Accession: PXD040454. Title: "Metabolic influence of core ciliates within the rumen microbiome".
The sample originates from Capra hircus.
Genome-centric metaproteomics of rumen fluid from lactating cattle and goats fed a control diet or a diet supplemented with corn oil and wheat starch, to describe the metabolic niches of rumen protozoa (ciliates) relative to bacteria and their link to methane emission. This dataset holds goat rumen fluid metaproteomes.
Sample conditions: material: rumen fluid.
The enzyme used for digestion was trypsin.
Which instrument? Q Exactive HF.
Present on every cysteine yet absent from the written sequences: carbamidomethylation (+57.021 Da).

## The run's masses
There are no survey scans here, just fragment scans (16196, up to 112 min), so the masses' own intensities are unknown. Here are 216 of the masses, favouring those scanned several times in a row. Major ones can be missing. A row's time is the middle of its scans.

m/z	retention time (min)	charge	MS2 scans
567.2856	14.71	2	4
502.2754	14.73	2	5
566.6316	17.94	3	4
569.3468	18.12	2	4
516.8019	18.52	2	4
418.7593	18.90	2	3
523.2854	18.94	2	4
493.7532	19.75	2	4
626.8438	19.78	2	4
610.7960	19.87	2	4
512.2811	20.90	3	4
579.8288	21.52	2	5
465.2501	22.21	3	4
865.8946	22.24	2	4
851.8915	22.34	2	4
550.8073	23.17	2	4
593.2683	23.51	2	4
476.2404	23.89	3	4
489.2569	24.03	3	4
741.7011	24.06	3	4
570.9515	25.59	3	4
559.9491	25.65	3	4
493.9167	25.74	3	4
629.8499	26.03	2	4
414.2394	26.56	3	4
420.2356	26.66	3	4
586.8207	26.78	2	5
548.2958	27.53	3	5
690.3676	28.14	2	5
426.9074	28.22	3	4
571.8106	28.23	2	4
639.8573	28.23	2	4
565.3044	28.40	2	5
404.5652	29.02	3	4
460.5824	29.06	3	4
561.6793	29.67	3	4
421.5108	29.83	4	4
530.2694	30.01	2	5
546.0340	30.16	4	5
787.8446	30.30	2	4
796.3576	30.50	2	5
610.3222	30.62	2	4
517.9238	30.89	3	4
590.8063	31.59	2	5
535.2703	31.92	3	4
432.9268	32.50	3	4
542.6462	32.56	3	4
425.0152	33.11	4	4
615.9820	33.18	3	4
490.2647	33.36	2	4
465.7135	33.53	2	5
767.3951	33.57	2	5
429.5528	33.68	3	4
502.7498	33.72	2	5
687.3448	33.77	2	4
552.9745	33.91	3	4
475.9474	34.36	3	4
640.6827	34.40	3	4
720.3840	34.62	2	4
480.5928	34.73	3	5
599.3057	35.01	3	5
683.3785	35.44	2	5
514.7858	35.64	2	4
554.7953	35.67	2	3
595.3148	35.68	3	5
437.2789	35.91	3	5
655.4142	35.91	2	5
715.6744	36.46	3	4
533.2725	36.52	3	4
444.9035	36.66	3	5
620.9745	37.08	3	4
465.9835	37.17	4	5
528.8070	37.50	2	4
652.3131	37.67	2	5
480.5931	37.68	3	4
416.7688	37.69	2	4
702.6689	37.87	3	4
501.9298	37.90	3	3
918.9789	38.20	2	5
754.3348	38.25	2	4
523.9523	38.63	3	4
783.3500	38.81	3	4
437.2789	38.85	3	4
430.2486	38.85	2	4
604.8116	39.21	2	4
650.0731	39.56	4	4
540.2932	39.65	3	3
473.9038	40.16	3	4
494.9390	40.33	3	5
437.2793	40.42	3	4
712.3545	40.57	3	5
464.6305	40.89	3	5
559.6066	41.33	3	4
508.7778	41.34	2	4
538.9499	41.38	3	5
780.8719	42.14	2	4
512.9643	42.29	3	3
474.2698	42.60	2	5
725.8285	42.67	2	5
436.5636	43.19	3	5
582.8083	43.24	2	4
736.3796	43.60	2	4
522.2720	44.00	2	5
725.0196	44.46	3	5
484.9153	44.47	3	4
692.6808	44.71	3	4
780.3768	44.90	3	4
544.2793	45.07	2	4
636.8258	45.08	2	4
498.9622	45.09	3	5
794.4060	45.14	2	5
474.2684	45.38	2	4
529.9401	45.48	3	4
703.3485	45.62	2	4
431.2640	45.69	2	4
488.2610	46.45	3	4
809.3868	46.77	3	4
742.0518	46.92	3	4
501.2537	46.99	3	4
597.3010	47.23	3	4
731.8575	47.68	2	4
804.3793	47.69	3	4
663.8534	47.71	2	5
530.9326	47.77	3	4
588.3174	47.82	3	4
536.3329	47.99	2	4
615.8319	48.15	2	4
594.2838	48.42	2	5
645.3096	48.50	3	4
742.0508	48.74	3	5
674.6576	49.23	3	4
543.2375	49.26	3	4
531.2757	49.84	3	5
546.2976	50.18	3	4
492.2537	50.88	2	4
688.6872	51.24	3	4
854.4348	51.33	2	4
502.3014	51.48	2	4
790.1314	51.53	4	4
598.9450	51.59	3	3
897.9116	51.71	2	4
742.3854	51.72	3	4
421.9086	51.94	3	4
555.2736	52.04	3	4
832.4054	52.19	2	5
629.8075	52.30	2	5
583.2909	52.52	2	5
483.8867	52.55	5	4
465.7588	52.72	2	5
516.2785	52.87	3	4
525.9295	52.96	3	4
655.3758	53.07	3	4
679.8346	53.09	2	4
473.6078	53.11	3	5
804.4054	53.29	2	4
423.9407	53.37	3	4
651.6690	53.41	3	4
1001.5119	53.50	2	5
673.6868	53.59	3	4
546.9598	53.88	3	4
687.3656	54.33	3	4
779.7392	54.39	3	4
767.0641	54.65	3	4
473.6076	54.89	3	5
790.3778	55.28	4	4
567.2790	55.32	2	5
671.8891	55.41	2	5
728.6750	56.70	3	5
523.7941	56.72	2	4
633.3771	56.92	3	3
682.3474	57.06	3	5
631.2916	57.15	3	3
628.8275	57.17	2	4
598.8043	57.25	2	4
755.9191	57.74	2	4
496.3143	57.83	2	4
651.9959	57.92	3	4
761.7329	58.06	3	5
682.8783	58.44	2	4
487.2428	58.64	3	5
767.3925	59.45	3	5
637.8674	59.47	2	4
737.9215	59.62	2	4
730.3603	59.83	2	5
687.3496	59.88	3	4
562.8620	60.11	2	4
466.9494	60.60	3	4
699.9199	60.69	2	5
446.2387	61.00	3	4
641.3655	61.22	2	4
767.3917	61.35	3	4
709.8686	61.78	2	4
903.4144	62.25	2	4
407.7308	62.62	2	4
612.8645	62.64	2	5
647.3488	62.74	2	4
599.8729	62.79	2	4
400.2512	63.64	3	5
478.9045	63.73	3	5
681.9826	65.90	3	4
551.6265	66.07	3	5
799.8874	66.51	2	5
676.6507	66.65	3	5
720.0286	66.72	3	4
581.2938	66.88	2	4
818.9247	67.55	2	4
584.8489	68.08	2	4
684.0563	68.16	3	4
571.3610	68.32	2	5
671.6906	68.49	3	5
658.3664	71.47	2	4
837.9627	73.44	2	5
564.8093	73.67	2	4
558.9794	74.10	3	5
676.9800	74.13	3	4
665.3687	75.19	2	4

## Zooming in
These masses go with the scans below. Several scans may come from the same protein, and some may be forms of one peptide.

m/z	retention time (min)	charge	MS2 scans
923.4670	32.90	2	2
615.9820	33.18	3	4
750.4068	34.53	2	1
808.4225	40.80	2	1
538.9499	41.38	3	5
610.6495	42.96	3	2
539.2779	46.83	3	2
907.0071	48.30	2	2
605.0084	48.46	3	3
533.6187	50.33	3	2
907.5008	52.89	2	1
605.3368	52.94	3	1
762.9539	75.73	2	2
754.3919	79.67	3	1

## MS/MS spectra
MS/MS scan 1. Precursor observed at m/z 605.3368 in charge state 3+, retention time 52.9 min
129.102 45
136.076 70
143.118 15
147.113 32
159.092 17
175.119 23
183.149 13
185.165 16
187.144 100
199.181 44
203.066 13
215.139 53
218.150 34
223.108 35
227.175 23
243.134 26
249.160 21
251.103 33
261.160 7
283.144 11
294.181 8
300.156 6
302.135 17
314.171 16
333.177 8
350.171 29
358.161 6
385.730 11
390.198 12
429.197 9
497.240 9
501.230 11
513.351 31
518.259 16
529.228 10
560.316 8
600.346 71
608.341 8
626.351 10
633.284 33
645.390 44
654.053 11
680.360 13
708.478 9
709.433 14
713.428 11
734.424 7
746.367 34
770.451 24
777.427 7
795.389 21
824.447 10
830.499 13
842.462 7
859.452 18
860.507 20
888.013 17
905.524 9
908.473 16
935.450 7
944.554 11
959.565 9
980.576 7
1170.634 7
Interpretation: ILSQTTPTLILDQGN[+0.9840]AK
Estimated confidence: very high, 99%
Could also be: nothing close
Matched peaks: 147.113 [y1]; 218.150 [y2]; 333.177 [y3]; 390.198 [y4]; 518.259 [y5]; 633.284 [y6]; 746.367 [y7]; 859.452 [y8]; 1170.634 [y11]; 227.175 [b2]; 842.462 [b8]; 129.102 [y1-H2O]; 501.230 [y5-NH3]; 626.351 [b6-H2O]; 824.447 [b8-H2O]; 199.181 [a2]; 300.156 [internal TTP]

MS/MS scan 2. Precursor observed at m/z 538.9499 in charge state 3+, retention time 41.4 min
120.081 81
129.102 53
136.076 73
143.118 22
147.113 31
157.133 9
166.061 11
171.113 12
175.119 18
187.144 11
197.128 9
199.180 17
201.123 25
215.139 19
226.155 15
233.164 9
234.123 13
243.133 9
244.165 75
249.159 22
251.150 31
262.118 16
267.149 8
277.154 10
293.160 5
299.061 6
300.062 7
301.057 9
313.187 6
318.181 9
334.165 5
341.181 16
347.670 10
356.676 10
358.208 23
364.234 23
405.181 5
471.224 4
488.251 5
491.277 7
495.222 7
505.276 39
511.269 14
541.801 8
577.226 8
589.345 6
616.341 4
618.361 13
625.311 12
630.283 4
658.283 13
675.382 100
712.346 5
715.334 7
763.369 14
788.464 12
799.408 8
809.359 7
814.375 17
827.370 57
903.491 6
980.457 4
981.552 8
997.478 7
Interpretation: IHLM[+15.9949]NSDIGLFNPK
Estimated confidence: very high, 99%
Could also be: nothing close
Matched peaks: 147.113 [y1]; 244.165 [y2]; 358.208 [y3]; 505.276 [y4]; 618.361 [y5]; 675.382 [y6]; 788.464 [y7]; 903.491 [y8]; 251.150 [b2]; 364.234 [b3]; 511.269 [b4]; 625.311 [b5]; 712.346 [b6]; 356.676 [b6²⁺]; 827.370 [b7]; 997.478 [b9]; 129.102 [y1-H2O]; 226.155 [y2-H2O]; 341.181 [y3-NH3]; 488.251 [y4-NH3]; 347.670 [b6-H2O²⁺]; 763.369 [b7-CH4SO]; 809.359 [b7-H2O]; 405.181 [b7-H2O²⁺]; 980.457 [b9-NH3]; 143.118 [internal IG-CO]; 171.113 [internal IG]; 234.123 [internal FN-CO]; 262.118 [internal FN]; 318.181 [internal GLF]; 120.081 [immonium F]

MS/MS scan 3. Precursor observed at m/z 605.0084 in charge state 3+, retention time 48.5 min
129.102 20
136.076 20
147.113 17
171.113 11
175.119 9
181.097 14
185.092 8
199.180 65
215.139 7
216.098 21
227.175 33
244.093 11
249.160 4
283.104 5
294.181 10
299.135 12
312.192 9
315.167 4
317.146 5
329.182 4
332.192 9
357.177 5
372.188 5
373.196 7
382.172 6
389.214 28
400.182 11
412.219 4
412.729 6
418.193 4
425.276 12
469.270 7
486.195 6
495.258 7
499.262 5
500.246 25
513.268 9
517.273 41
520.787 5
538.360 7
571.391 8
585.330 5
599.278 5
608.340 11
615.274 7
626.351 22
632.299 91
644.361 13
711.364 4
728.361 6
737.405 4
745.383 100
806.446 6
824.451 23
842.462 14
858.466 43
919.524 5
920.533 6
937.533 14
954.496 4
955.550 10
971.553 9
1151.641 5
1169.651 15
Against scan 1, this peptide measures about 0.99 Da lighter. Recurring here: that scan's b2, b8 and y1. Moved by the same mass: scan 1's y3 to 332.192, y4 to 389.214, y5 to 517.273, y6 to 632.299, y7 to 745.383.
Interpretation: ILSQTTPTLILDQGNAK
Estimated confidence: very high, 99%
Could also be: nothing close
Matched peaks: 147.113 [y1]; 332.192 [y3]; 389.214 [y4]; 517.273 [y5]; 632.299 [y6]; 745.383 [y7]; 373.196 [y7²⁺]; 858.466 [y8]; 971.553 [y9]; 1169.651 [y11]; 585.330 [y11²⁺]; 227.175 [b2]; 644.361 [b6]; 842.462 [b8]; 955.550 [b9]; 129.102 [y1-H2O]; 315.167 [y3-NH3]; 372.188 [y4-NH3]; 500.246 [y5-NH3]; 615.274 [y6-NH3]; 728.361 [y7-NH3]; 1151.641 [y11-H2O]; 626.351 [b6-H2O]; 824.451 [b8-H2O]; 937.533 [b9-H2O]; 199.180 [a2]; 215.139 [internal TL]; 216.098 [internal SQ]; 244.093 [internal DQ]; 294.181 [internal PTL-H2O]; 299.135 [internal SQT-H2O]; 312.192 [internal PTL]; 317.146 [internal SQT]; 329.182 [internal LSQ]; 357.177 [internal LDQ]; 418.193 [internal SQTT]; 425.276 [internal PTLI]; 538.360 [internal PTLIL]

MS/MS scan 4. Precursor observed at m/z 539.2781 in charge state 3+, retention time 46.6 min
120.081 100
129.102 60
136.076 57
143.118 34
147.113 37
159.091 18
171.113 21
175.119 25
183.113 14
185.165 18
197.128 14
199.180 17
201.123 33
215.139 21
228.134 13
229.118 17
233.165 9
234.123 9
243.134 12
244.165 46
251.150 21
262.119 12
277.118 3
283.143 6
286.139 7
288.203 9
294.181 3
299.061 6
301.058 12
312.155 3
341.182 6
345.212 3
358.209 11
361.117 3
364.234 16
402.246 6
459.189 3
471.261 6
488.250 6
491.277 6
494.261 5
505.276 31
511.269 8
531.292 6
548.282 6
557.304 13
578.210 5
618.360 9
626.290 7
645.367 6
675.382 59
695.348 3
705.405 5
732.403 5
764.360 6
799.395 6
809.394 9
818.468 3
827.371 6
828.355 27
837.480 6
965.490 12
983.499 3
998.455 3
Compared with scan 2, the neutral mass is about 0.98 Da heavier. Recurring here: that scan's b3, b4, y1, y2, y3, y4, y5 and y6. Moved by the same mass: that scan's b5 to 626.290, b7 to 828.355, b9 to 998.455.
Interpretation: IHLM[+15.9949]N[+0.9840]SDIGLFNPK
Estimated confidence: very high, 98%
Could also be: nothing close
Matched peaks: 147.113 [y1]; 244.165 [y2]; 358.209 [y3]; 505.276 [y4]; 618.360 [y5]; 675.382 [y6]; 251.150 [b2]; 364.234 [b3]; 511.269 [b4]; 626.290 [b5]; 828.355 [b7]; 998.455 [b9]; 129.102 [y1-H2O]; 341.182 [y3-NH3]; 488.250 [y4-NH3]; 764.360 [b7-CH4SO]; 286.139 [internal DIG]; 120.081 [immonium F]

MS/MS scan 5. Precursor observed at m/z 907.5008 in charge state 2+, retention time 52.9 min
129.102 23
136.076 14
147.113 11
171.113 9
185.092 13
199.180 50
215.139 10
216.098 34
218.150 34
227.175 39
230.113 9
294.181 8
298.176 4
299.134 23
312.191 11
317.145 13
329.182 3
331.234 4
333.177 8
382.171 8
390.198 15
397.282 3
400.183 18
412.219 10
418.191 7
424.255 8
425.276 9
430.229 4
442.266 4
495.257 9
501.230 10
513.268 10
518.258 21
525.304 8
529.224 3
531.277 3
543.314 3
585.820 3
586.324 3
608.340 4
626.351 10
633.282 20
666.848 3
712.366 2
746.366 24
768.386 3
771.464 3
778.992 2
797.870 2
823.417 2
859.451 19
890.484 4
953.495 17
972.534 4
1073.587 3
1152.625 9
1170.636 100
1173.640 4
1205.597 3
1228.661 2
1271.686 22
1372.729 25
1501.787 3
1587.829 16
The same neutral mass as scan 1, at another charge and at about the same time. Shared peaks include that scan's y2, y3, y4, y5, y6, y7, y8 and y11.
Interpretation: ILSQTTPTLILDQGN[+0.9840]AK
Estimated confidence: very high, 99%
Could also be: nothing close
Matched peaks: 147.113 [y1]; 218.150 [y2]; 333.177 [y3]; 390.198 [y4]; 518.258 [y5]; 633.282 [y6]; 746.366 [y7]; 859.451 [y8]; 430.229 [y8²⁺]; 972.534 [y9]; 1073.587 [y10]; 1170.636 [y11]; 585.820 [y11²⁺]; 1271.686 [y12]; 1372.729 [y13]; 1587.829 [y15]; 227.175 [b2]; 442.266 [b4]; 543.314 [b5]; 129.102 [y1-H2O]; 501.230 [y5-NH3]; 1152.625 [y11-H2O]; 424.255 [b4-H2O]; 525.304 [b5-H2O]; 626.351 [b6-H2O]; 199.180 [a2]; 215.139 [internal TL]; 216.098 [internal SQ]; 230.113 [internal QT]; 294.181 [internal PTL-H2O]; 299.134 [internal SQT-H2O]; 312.191 [internal PTL]; 317.145 [internal SQT]; 329.182 [internal LSQ]; 418.191 [internal SQTT]; 425.276 [internal PTLI]; 586.324 [y11²⁺ 13C]

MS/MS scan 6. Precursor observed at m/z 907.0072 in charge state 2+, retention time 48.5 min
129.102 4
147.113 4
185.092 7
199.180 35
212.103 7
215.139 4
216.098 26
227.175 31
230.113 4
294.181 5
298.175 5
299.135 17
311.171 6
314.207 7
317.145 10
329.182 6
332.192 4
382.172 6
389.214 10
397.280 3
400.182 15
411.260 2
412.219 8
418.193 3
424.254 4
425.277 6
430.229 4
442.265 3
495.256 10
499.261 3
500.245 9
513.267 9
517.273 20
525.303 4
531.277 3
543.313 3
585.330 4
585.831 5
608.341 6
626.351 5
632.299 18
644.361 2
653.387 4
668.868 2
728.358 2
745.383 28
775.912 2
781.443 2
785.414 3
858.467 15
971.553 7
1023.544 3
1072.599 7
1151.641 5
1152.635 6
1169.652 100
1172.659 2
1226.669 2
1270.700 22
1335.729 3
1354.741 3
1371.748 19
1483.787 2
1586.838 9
Same neutral mass as scan 3, in a different charge state and at about the same time. The peaks in common include scan 3's y4, y5, y6, y7, y8, y9, y11 and y11²⁺.
Interpretation: ILSQTTPTLILDQGNAK
Estimated confidence: very high, 99%
Could also be: nothing close
Matched peaks: 147.113 [y1]; 332.192 [y3]; 389.214 [y4]; 517.273 [y5]; 632.299 [y6]; 745.383 [y7]; 858.467 [y8]; 971.553 [y9]; 1072.599 [y10]; 1169.652 [y11]; 585.330 [y11²⁺]; 1270.700 [y12]; 1371.748 [y13]; 1586.838 [y15]; 227.175 [b2]; 314.207 [b3]; 442.265 [b4]; 543.313 [b5]; 644.361 [b6]; 129.102 [y1-H2O]; 500.245 [y5-NH3]; 728.358 [y7-NH3]; 1151.641 [y11-H2O]; 1152.635 [y11-NH3]; 785.414 [y15-NH3²⁺]; 424.254 [b4-H2O]; 525.303 [b5-H2O]; 626.351 [b6-H2O]; 199.180 [a2]; 212.103 [internal QT-H2O]; 215.139 [internal TL]; 216.098 [internal SQ]; 230.113 [internal QT]; 299.135 [internal SQT-H2O]; 311.171 [internal LSQ-H2O]; 317.145 [internal SQT]; 329.182 [internal LSQ]; 418.193 [internal SQTT]; 425.277 [internal PTLI]; 430.229 [internal LSQT]; 653.387 [internal PTLILD]; 585.831 [y11²⁺ 13C]

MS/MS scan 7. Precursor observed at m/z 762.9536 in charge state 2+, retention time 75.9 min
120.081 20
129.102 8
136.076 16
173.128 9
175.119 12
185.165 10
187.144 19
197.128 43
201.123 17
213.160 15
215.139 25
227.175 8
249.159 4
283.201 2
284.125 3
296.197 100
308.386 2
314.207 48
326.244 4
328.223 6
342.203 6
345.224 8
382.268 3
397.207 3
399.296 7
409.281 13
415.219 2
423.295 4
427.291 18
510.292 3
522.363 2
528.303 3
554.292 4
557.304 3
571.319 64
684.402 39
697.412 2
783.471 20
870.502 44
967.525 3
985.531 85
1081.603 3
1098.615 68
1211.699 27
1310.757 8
Interpretation: LTVLLDSVLPEVAR
Estimated confidence: very high, 99%
Could also be: nothing close
Matched peaks: 175.119 [y1]; 345.224 [y3]; 571.319 [y5]; 684.402 [y6]; 783.471 [y7]; 870.502 [y8]; 985.531 [y9]; 1098.615 [y10]; 1211.699 [y11]; 1310.757 [y12]; 215.139 [b2]; 314.207 [b3]; 427.291 [b4]; 554.292 [y5-NH3]; 967.525 [y9-H2O]; 197.128 [b2-H2O]; 296.197 [b3-H2O]; 409.281 [b4-H2O]; 522.363 [b5-H2O]; 187.144 [a2]; 399.296 [a4]; 173.128 [internal TV-CO]; 185.165 [internal VL-CO]; 201.123 [internal TV]; 213.160 [internal VL]; 227.175 [internal LL]; 326.244 [internal VLL]; 342.203 [internal LLD]; 397.207 [internal PEVA]; 415.219 [internal LDSV]

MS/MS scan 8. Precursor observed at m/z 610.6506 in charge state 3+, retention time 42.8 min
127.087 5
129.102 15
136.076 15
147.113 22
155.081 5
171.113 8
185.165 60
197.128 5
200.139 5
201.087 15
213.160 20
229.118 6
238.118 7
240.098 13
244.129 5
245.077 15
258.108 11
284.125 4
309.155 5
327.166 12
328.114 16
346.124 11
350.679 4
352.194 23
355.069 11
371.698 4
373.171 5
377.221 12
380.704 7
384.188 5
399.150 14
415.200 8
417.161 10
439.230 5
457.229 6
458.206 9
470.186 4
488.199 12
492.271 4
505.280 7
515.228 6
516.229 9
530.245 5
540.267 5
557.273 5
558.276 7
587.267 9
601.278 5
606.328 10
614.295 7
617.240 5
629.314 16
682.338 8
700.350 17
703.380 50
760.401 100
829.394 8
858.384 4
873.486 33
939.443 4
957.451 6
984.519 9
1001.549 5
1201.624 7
Interpretation: VIDETAAEQLGPTQMVK
Estimated confidence: very high, 99%
Could also be: nothing close
Matched peaks: 147.113 [y1]; 377.221 [y3]; 505.280 [y4]; 606.328 [y5]; 703.380 [y6]; 352.194 [y6²⁺]; 760.401 [y7]; 380.704 [y7²⁺]; 873.486 [y8]; 1001.549 [y9]; 1201.624 [y11]; 213.160 [b2]; 457.229 [b4]; 558.276 [b5]; 629.314 [b6]; 700.350 [b7]; 829.394 [b8]; 957.451 [b9]; 129.102 [y1-H2O]; 371.698 [y7-H2O²⁺]; 984.519 [y9-NH3]; 492.271 [y9-H2O²⁺]; 540.267 [b5-H2O]; 682.338 [b7-H2O]; 939.443 [b9-H2O]; 185.165 [a2]; 127.087 [internal GP-CO]; 155.081 [internal GP]; 171.113 [internal LG]; 201.087 [internal AE]; 229.118 [internal ID]; 240.098 [internal EQ-H2O]; 244.129 [internal TAA]; 245.077 [internal DE]; 258.108 [internal EQ]; 309.155 [internal PTQ-H2O]; 327.166 [internal PTQ]; 328.114 [internal DET-H2O]; 346.124 [internal DET]; 373.171 [internal ETAA]; 384.188 [internal GPTQ]; 417.161 [internal DETA]; 458.206 [internal PTQM]; 557.273 [internal PTQMV]

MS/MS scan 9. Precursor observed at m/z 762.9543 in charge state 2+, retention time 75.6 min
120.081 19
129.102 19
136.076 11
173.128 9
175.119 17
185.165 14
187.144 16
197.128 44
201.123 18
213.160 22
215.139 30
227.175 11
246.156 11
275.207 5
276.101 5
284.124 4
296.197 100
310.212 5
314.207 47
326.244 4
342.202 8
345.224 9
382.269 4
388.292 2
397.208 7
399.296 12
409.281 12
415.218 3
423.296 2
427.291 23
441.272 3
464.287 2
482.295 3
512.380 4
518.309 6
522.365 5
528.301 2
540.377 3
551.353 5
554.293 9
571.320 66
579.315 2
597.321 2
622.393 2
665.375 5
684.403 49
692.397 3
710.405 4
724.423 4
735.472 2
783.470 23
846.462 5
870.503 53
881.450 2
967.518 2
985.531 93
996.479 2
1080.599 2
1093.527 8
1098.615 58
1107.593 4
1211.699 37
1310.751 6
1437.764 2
Same precursor as scan 7 and at about the same time. The peaks in common include scan 7's y3, y5, y6, y7, y8, y9, y10 and y11.
Interpretation: LTVLLDSVLPEVAR
Estimated confidence: very high, 99%
Could also be: nothing close
Matched peaks: 175.119 [y1]; 246.156 [y2]; 345.224 [y3]; 571.320 [y5]; 684.403 [y6]; 783.470 [y7]; 870.503 [y8]; 985.531 [y9]; 1098.615 [y10]; 1211.699 [y11]; 215.139 [b2]; 314.207 [b3]; 427.291 [b4]; 540.377 [b5]; 554.293 [y5-NH3]; 967.518 [y9-H2O]; 1080.599 [y10-H2O]; 197.128 [b2-H2O]; 296.197 [b3-H2O]; 409.281 [b4-H2O]; 522.365 [b5-H2O]; 724.423 [b7-H2O]; 187.144 [a2]; 399.296 [a4]; 512.380 [a5]; 173.128 [internal TV-CO]; 185.165 [internal VL-CO]; 201.123 [internal TV]; 213.160 [internal VL]; 227.175 [internal LL]; 310.212 [internal VLP]; 326.244 [internal VLL]; 342.202 [internal LLD]; 397.208 [internal PEVA]; 415.218 [internal LDSV]; 441.272 [internal VLLD]
Probable second peptide in the scan: TDLEM[+15.9949]QIESLNEELAYLKK/3 at m/z 761.72, with 275.207 [y2]; 388.292 [y3]; 551.353 [y4]; 622.393 [y5]; 735.472 [y6]

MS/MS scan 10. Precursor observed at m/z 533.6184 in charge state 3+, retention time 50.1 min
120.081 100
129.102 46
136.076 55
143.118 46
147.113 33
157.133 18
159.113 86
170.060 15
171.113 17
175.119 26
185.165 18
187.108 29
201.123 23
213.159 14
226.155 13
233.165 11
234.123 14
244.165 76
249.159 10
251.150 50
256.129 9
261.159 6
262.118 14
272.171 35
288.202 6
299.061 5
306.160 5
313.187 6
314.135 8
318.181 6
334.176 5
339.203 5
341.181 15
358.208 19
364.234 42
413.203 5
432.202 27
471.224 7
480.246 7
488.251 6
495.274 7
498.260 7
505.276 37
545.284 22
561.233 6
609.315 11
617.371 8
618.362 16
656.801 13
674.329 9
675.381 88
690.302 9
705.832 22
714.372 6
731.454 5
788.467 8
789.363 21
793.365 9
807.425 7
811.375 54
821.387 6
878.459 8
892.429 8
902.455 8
Against scan 2, this peptide measures about 15.99 Da lighter. Shared peaks include scan 2's b3, y1, y2, y3, y4, y5, y6 and y7. Moved by the same mass: scan 2's b4 to 495.274, b5 to 609.315, b7 to 811.375.
Interpretation: IHLMNSDIGLFNPK
Estimated confidence: very high, 99%
Could also be: nothing close
Matched peaks: 147.113 [y1]; 244.165 [y2]; 358.208 [y3]; 505.276 [y4]; 618.362 [y5]; 675.381 [y6]; 788.467 [y7]; 251.150 [b2]; 364.234 [b3]; 495.274 [b4]; 609.315 [b5]; 811.375 [b7]; 129.102 [y1-H2O]; 226.155 [y2-H2O]; 341.181 [y3-NH3]; 488.251 [y4-NH3]; 793.365 [b7-H2O]; 143.118 [internal IG-CO]; 171.113 [internal IG]; 233.165 [internal LF-CO]; 234.123 [internal FN-CO]; 261.159 [internal LF]; 262.118 [internal FN]; 318.181 [internal GLF]; 120.081 [immonium F]

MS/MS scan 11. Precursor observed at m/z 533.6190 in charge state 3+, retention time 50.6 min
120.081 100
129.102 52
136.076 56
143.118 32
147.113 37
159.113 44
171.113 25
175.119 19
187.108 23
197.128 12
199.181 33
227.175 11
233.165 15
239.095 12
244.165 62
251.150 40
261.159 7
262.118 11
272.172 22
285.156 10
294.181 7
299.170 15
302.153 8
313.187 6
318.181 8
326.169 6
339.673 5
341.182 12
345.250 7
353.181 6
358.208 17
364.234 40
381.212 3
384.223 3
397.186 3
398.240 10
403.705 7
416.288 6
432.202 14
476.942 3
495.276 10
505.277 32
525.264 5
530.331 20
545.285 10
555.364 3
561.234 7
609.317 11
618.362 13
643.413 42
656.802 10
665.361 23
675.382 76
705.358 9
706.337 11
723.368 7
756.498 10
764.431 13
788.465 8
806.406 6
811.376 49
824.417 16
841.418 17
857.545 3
Same precursor as scan 10 and at about the same time. The peaks in common include that scan's b7, y1, y2, y3, y4, y5, y6 and y7.
Interpretation: IHLMNSDIGLFNPK
Estimated confidence: very high, 99%
Could also be: nothing close
Matched peaks: 147.113 [y1]; 244.165 [y2]; 358.208 [y3]; 505.277 [y4]; 618.362 [y5]; 675.382 [y6]; 788.465 [y7]; 251.150 [b2]; 364.234 [b3]; 495.276 [b4]; 609.317 [b5]; 811.376 [b7]; 129.102 [y1-H2O]; 341.182 [y3-NH3]; 339.673 [b6-H2O²⁺]; 397.186 [b7-H2O²⁺]; 143.118 [internal IG-CO]; 171.113 [internal IG]; 233.165 [internal LF-CO]; 261.159 [internal LF]; 262.118 [internal FN]; 318.181 [internal GLF]; 120.081 [immonium F]

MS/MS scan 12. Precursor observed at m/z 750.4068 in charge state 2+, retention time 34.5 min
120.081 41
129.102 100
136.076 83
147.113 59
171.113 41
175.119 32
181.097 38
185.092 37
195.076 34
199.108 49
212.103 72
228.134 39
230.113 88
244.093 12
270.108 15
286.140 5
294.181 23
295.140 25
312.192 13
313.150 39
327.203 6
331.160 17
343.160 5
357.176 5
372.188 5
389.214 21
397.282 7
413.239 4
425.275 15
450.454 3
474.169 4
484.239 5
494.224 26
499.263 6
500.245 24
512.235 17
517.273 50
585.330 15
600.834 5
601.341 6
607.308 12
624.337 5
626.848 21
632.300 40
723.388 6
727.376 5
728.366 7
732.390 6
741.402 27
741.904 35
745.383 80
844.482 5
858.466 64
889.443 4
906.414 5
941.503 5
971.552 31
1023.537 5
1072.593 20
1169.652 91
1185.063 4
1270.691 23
Compared with scan 6, this peptide measures about 313.20 Da lighter. Shared peaks include scan 6's y6, y7, y8, y9, y10, y11, y11²⁺ and y12. Shifted by that mass: that scan's b5 to 230.113 (b2 here), b6 to 331.160 (b3 here).
Interpretation: QTTPTLILDQGNAK
Estimated confidence: very high, 99%
Could also be: nothing close
Matched peaks: 147.113 [y1]; 389.214 [y4]; 517.273 [y5]; 632.300 [y6]; 745.383 [y7]; 858.466 [y8]; 971.552 [y9]; 1072.593 [y10]; 1169.652 [y11]; 585.330 [y11²⁺]; 1270.691 [y12]; 230.113 [b2]; 331.160 [b3]; 129.102 [y1-H2O]; 372.188 [y4-NH3]; 500.245 [y5-NH3]; 727.376 [y7-H2O]; 626.848 [y12-H2O²⁺]; 212.103 [b2-H2O]; 313.150 [b3-H2O]; 512.235 [b5-NH3]; 624.337 [b6-H2O]; 741.402 [p-H2O²⁺]; 171.113 [internal TP-CO]; 181.097 [internal TP-H2O]; 199.108 [internal TP]; 244.093 [internal DQ]; 294.181 [internal PTL-H2O]; 312.192 [internal PTL]; 357.176 [internal LDQ]; 413.239 [internal TPTL]; 425.275 [internal PTLI]; 741.904 [p-H2O²⁺ 13C]

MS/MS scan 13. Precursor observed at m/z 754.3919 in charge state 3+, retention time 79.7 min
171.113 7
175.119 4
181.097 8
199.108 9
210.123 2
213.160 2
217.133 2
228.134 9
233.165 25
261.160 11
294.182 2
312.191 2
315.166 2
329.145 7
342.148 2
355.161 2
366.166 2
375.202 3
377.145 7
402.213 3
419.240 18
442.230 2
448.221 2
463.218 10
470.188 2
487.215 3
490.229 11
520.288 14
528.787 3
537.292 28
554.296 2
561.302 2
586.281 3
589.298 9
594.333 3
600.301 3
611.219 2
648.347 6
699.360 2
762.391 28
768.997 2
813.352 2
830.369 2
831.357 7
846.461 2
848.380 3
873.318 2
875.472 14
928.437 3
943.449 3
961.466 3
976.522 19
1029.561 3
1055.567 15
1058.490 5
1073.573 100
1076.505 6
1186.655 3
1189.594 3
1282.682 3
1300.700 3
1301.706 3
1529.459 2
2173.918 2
Interpretation: LFNDVGDSLNLPTLNQTPFR
Estimated confidence: very high, 99%
Could also be: nothing close
Matched peaks: 175.119 [y1]; 419.240 [y3]; 210.123 [y3²⁺]; 520.288 [y4]; 648.347 [y5]; 762.391 [y6]; 875.472 [y7]; 976.522 [y8]; 1073.573 [y9]; 537.292 [y9²⁺]; 1186.655 [y10]; 1300.700 [y11]; 261.160 [b2]; 375.202 [b3]; 490.229 [b4]; 589.298 [b5]; 848.380 [b8]; 961.466 [b9]; 402.213 [y3-NH3]; 1055.567 [y9-H2O]; 1282.682 [y11-H2O]; 830.369 [b8-H2O]; 831.357 [b8-NH3]; 943.449 [b9-H2O]; 233.165 [a2]; 561.302 [a5]; 171.113 [internal PT-CO]; 181.097 [internal PT-H2O]; 199.108 [internal PT]; 228.134 [internal LN]; 294.182 [internal LPT-H2O]; 312.191 [internal LPT]; 315.166 [internal SLN]; 329.145 [internal NDV]; 377.145 [internal FND]; 554.296 [internal PTLNQ]; 1301.706 [y11 13C]

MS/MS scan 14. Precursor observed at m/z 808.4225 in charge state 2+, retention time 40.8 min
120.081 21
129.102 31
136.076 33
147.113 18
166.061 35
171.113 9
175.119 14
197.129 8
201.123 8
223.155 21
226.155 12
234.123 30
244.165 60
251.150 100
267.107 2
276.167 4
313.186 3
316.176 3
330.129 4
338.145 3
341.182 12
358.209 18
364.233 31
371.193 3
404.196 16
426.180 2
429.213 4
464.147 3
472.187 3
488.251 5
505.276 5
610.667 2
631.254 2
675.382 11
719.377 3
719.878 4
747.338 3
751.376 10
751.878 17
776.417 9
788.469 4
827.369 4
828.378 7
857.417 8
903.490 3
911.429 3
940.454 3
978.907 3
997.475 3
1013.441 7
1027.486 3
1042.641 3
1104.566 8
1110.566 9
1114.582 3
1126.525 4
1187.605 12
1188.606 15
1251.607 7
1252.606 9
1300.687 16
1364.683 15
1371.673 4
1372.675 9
Interpretation: IHLM[+15.9949]NSDIGLFNPK with an M+1 precursor
Estimated confidence: very high, 99%
Could also be: nothing close
Matched peaks: 147.113 [y1]; 244.165 [y2]; 358.209 [y3]; 505.276 [y4]; 675.382 [y6]; 788.469 [y7]; 903.490 [y8]; 1104.566 [y10]; 1251.607 [y11]; 1364.683 [y12]; 751.376 [y13²⁺]; 251.150 [b2]; 364.233 [b3]; 827.369 [b7]; 940.454 [b8]; 997.475 [b9]; 1110.566 [b10]; 1371.673 [b12]; 129.102 [y1-H2O]; 226.155 [y2-H2O]; 341.182 [y3-NH3]; 488.251 [y4-NH3]; 1187.605 [y11-CH4SO]; 1300.687 [y12-CH4SO]; 719.377 [y13-CH4SO²⁺]; 223.155 [a2]; 171.113 [internal IG]; 464.147 [internal M[+15.9949]NSD]; 120.081 [immonium F]; 719.878 [y13-CH4SO²⁺ 13C]; 751.878 [y13²⁺ 13C]; 828.378 [b7 13C]; 1188.606 [y11-CH4SO 13C]; 1252.606 [y11 13C]; 1372.675 [b12 13C]

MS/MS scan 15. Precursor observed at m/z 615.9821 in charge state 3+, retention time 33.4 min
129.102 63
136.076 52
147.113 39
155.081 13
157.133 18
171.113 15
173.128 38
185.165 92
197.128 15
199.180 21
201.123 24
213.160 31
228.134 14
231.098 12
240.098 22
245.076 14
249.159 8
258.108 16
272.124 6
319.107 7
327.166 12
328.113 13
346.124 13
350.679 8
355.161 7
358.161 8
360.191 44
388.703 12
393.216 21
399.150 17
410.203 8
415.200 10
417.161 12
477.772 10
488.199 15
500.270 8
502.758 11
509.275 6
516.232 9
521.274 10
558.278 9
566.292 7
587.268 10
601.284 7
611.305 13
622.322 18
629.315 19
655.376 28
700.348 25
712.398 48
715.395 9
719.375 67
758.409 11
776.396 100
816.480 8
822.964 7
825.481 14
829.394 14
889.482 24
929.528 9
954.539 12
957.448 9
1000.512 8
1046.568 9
Against scan 8, the neutral mass is about 15.99 Da heavier. The peaks in common include that scan's b2, b5, b6, b7, b8, b9 and y1. Moved by the same mass, divided by the ion's charge: that scan's y3 to 393.216, y4 to 521.274, y5 to 622.322, y6 to 719.375, y6²⁺ to 360.191.
Interpretation: VIDETAAEQLGPTQM[+15.9949]VK
Estimated confidence: very high, 99%
Could also be: nothing close
Matched peaks: 147.113 [y1]; 393.216 [y3]; 521.274 [y4]; 622.322 [y5]; 719.375 [y6]; 360.191 [y6²⁺]; 776.396 [y7]; 388.703 [y7²⁺]; 889.482 [y8]; 509.275 [y9²⁺]; 213.160 [b2]; 558.278 [b5]; 629.315 [b6]; 700.348 [b7]; 829.394 [b8]; 957.448 [b9]; 129.102 [y1-H2O]; 655.376 [y6-CH4SO]; 712.398 [y7-CH4SO]; 825.481 [y8-CH4SO]; 1000.512 [y9-NH3]; 500.270 [y9-H2O²⁺]; 611.305 [b6-H2O]; 185.165 [a2]; 155.081 [internal GP]; 171.113 [internal LG]; 231.098 [internal ET]; 240.098 [internal EQ-H2O]; 245.076 [internal DE]; 258.108 [internal EQ]; 272.124 [internal AAE]; 327.166 [internal PTQ]; 328.113 [internal DET-H2O]; 346.124 [internal DET]; 358.161 [internal IDE]; 417.161 [internal DETA]

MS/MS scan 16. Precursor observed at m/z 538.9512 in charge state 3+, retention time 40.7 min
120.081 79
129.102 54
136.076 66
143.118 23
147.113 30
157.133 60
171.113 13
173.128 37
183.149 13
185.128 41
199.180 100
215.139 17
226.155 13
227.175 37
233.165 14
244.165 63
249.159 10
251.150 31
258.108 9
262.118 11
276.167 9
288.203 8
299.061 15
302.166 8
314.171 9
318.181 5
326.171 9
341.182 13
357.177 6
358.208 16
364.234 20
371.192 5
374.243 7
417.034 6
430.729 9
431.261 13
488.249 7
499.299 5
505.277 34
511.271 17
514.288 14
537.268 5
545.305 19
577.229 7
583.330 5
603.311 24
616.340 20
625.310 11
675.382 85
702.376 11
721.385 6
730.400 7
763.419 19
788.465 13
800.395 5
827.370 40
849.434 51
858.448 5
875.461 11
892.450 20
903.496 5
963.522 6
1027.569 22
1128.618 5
Same precursor as scan 2. Shared peaks include that scan's b7, y1, y2, y3, y4, y6, y7 and y8.
Interpretation: IHLM[+15.9949]NSDIGLFNPK
Estimated confidence: very high, 99%
Could also be: nothing close
Matched peaks: 147.113 [y1]; 244.165 [y2]; 358.208 [y3]; 505.277 [y4]; 675.382 [y6]; 788.465 [y7]; 903.496 [y8]; 251.150 [b2]; 364.234 [b3]; 511.271 [b4]; 625.310 [b5]; 827.370 [b7]; 129.102 [y1-H2O]; 226.155 [y2-H2O]; 341.182 [y3-NH3]; 488.249 [y4-NH3]; 318.181 [internal GLF]; 120.081 [immonium F]

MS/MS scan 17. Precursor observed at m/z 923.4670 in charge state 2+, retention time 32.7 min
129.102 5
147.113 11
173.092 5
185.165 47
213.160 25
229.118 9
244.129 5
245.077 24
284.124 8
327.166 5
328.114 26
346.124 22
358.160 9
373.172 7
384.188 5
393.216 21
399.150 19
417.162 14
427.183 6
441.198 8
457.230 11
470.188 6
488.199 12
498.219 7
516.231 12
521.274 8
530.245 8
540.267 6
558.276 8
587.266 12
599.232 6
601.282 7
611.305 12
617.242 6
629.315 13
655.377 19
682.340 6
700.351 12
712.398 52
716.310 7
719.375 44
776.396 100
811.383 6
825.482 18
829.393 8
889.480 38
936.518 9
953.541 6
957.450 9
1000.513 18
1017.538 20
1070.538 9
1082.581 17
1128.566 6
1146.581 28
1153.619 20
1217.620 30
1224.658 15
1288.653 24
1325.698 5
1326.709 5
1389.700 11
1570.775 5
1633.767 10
Same neutral mass as scan 15, at another charge. The peaks in common include scan 15's b8, b9, y1, y3, y4, y6, y7 and y8.
Interpretation: VIDETAAEQLGPTQM[+15.9949]VK
Estimated confidence: very high, 99%
Could also be: nothing close
Matched peaks: 147.113 [y1]; 393.216 [y3]; 521.274 [y4]; 719.375 [y6]; 776.396 [y7]; 889.480 [y8]; 1017.538 [y9]; 1146.581 [y10]; 1217.620 [y11]; 1288.653 [y12]; 1389.700 [y13]; 1633.767 [y15]; 213.160 [b2]; 457.230 [b4]; 558.276 [b5]; 629.315 [b6]; 700.351 [b7]; 829.393 [b8]; 957.450 [b9]; 1070.538 [b10]; 129.102 [y1-H2O]; 655.377 [y6-CH4SO]; 712.398 [y7-CH4SO]; 825.482 [y8-CH4SO]; 953.541 [y9-CH4SO]; 1000.513 [y9-NH3]; 1082.581 [y10-CH4SO]; 1128.566 [y10-H2O]; 1153.619 [y11-CH4SO]; 1224.658 [y12-CH4SO]; 1325.698 [y13-CH4SO]; 540.267 [b5-H2O]; 611.305 [b6-H2O]; 682.340 [b7-H2O]; 811.383 [b8-H2O]; 185.165 [a2]; 173.092 [internal TA]; 229.118 [internal ID]; 244.129 [internal TAA]; 245.077 [internal DE]; 327.166 [internal PTQ]; 328.114 [internal DET-H2O]; 346.124 [internal DET]; 358.160 [internal IDE]; 373.172 [internal ETAA]; 384.188 [internal GPTQ]; 417.162 [internal DETA]; 1326.709 [y13-CH4SO 13C]

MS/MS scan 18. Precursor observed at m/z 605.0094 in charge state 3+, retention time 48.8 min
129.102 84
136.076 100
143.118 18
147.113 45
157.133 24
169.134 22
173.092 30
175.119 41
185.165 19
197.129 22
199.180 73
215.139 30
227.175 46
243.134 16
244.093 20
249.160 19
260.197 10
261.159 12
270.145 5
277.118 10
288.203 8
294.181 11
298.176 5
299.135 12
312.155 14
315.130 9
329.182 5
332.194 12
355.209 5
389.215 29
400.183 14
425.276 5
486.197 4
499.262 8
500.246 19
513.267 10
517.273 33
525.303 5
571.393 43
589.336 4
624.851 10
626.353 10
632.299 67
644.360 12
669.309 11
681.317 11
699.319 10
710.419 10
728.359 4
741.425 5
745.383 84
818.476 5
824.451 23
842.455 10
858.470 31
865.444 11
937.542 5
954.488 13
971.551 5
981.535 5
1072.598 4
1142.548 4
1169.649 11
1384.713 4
The same precursor as scan 3 and at about the same time. Recurring here: scan 3's y3, y4, y5, y6, y7, y8, y9 and y11.
Interpretation: ILSQTTPTLILDQGNAK
Estimated confidence: very high, 99%
Could also be: nothing close
Matched peaks: 147.113 [y1]; 332.194 [y3]; 389.215 [y4]; 517.273 [y5]; 632.299 [y6]; 745.383 [y7]; 858.470 [y8]; 971.551 [y9]; 1072.598 [y10]; 1169.649 [y11]; 227.175 [b2]; 644.360 [b6]; 842.455 [b8]; 129.102 [y1-H2O]; 500.246 [y5-NH3]; 728.359 [y7-NH3]; 525.303 [b5-H2O]; 626.353 [b6-H2O]; 824.451 [b8-H2O]; 937.542 [b9-H2O]; 199.180 [a2]; 197.129 [internal TL-H2O]; 215.139 [internal TL]; 244.093 [internal DQ]; 329.182 [internal LSQ]; 425.276 [internal PTLI]

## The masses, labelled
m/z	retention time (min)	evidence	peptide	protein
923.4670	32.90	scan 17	VIDETAAEQLGPTQM[+15.9949]VK	Lipid-binding serum glycoprotein N-terminal domain-containing protein (A0A8C2P1R0)
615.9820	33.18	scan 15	VIDETAAEQLGPTQM[+15.9949]VK	Lipid-binding serum glycoprotein N-terminal domain-containing protein (A0A8C2P1R0)
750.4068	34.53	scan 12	QTTPTLILDQGNAK	Lipid-binding serum glycoprotein N-terminal domain-containing protein (A0A8C2P1R0)
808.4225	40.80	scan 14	IHLM[+15.9949]NSDIGLFNPK with an M+1 precursor	Lipid-binding serum glycoprotein N-terminal domain-containing protein (A0A8C2P1R0)
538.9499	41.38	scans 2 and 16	IHLM[+15.9949]NSDIGLFNPK	Lipid-binding serum glycoprotein N-terminal domain-containing protein (A0A8C2P1R0)
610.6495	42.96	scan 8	VIDETAAEQLGPTQMVK	Lipid-binding serum glycoprotein N-terminal domain-containing protein (A0A8C2P1R0)
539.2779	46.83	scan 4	IHLM[+15.9949]N[+0.9840]SDIGLFNPK	Lipid-binding serum glycoprotein N-terminal domain-containing protein (A0A8C2P1R0)
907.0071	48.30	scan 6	ILSQTTPTLILDQGNAK	Lipid-binding serum glycoprotein N-terminal domain-containing protein (A0A8C2P1R0)
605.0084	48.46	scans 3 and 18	ILSQTTPTLILDQGNAK	Lipid-binding serum glycoprotein N-terminal domain-containing protein (A0A8C2P1R0)
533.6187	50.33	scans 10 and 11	IHLMNSDIGLFNPK	Lipid-binding serum glycoprotein N-terminal domain-containing protein (A0A8C2P1R0)
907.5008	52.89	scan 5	ILSQTTPTLILDQGN[+0.9840]AK	Lipid-binding serum glycoprotein N-terminal domain-containing protein (A0A8C2P1R0)
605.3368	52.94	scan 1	ILSQTTPTLILDQGN[+0.9840]AK	Lipid-binding serum glycoprotein N-terminal domain-containing protein (A0A8C2P1R0)
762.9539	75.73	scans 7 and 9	LTVLLDSVLPEVAR	Lipid-binding serum glycoprotein N-terminal domain-containing protein (A0A8C2P1R0)
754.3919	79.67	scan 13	LFNDVGDSLNLPTLNQTPFR	Lipid-binding serum glycoprotein N-terminal domain-containing protein (A0A8C2P1R0)

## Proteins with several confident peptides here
- Scans 1, 2, 3, 4, 5, 6, 7, 8, 9, 10, 11, 12, 13, 14, 15, 16, 17 and 18: 6 peptides of Lipid-binding serum glycoprotein N-terminal domain-containing protein (A0A8C2P1R0). These scans cover residues 260-279, 300-313, 321-354 and 405-418 of its 532 residues.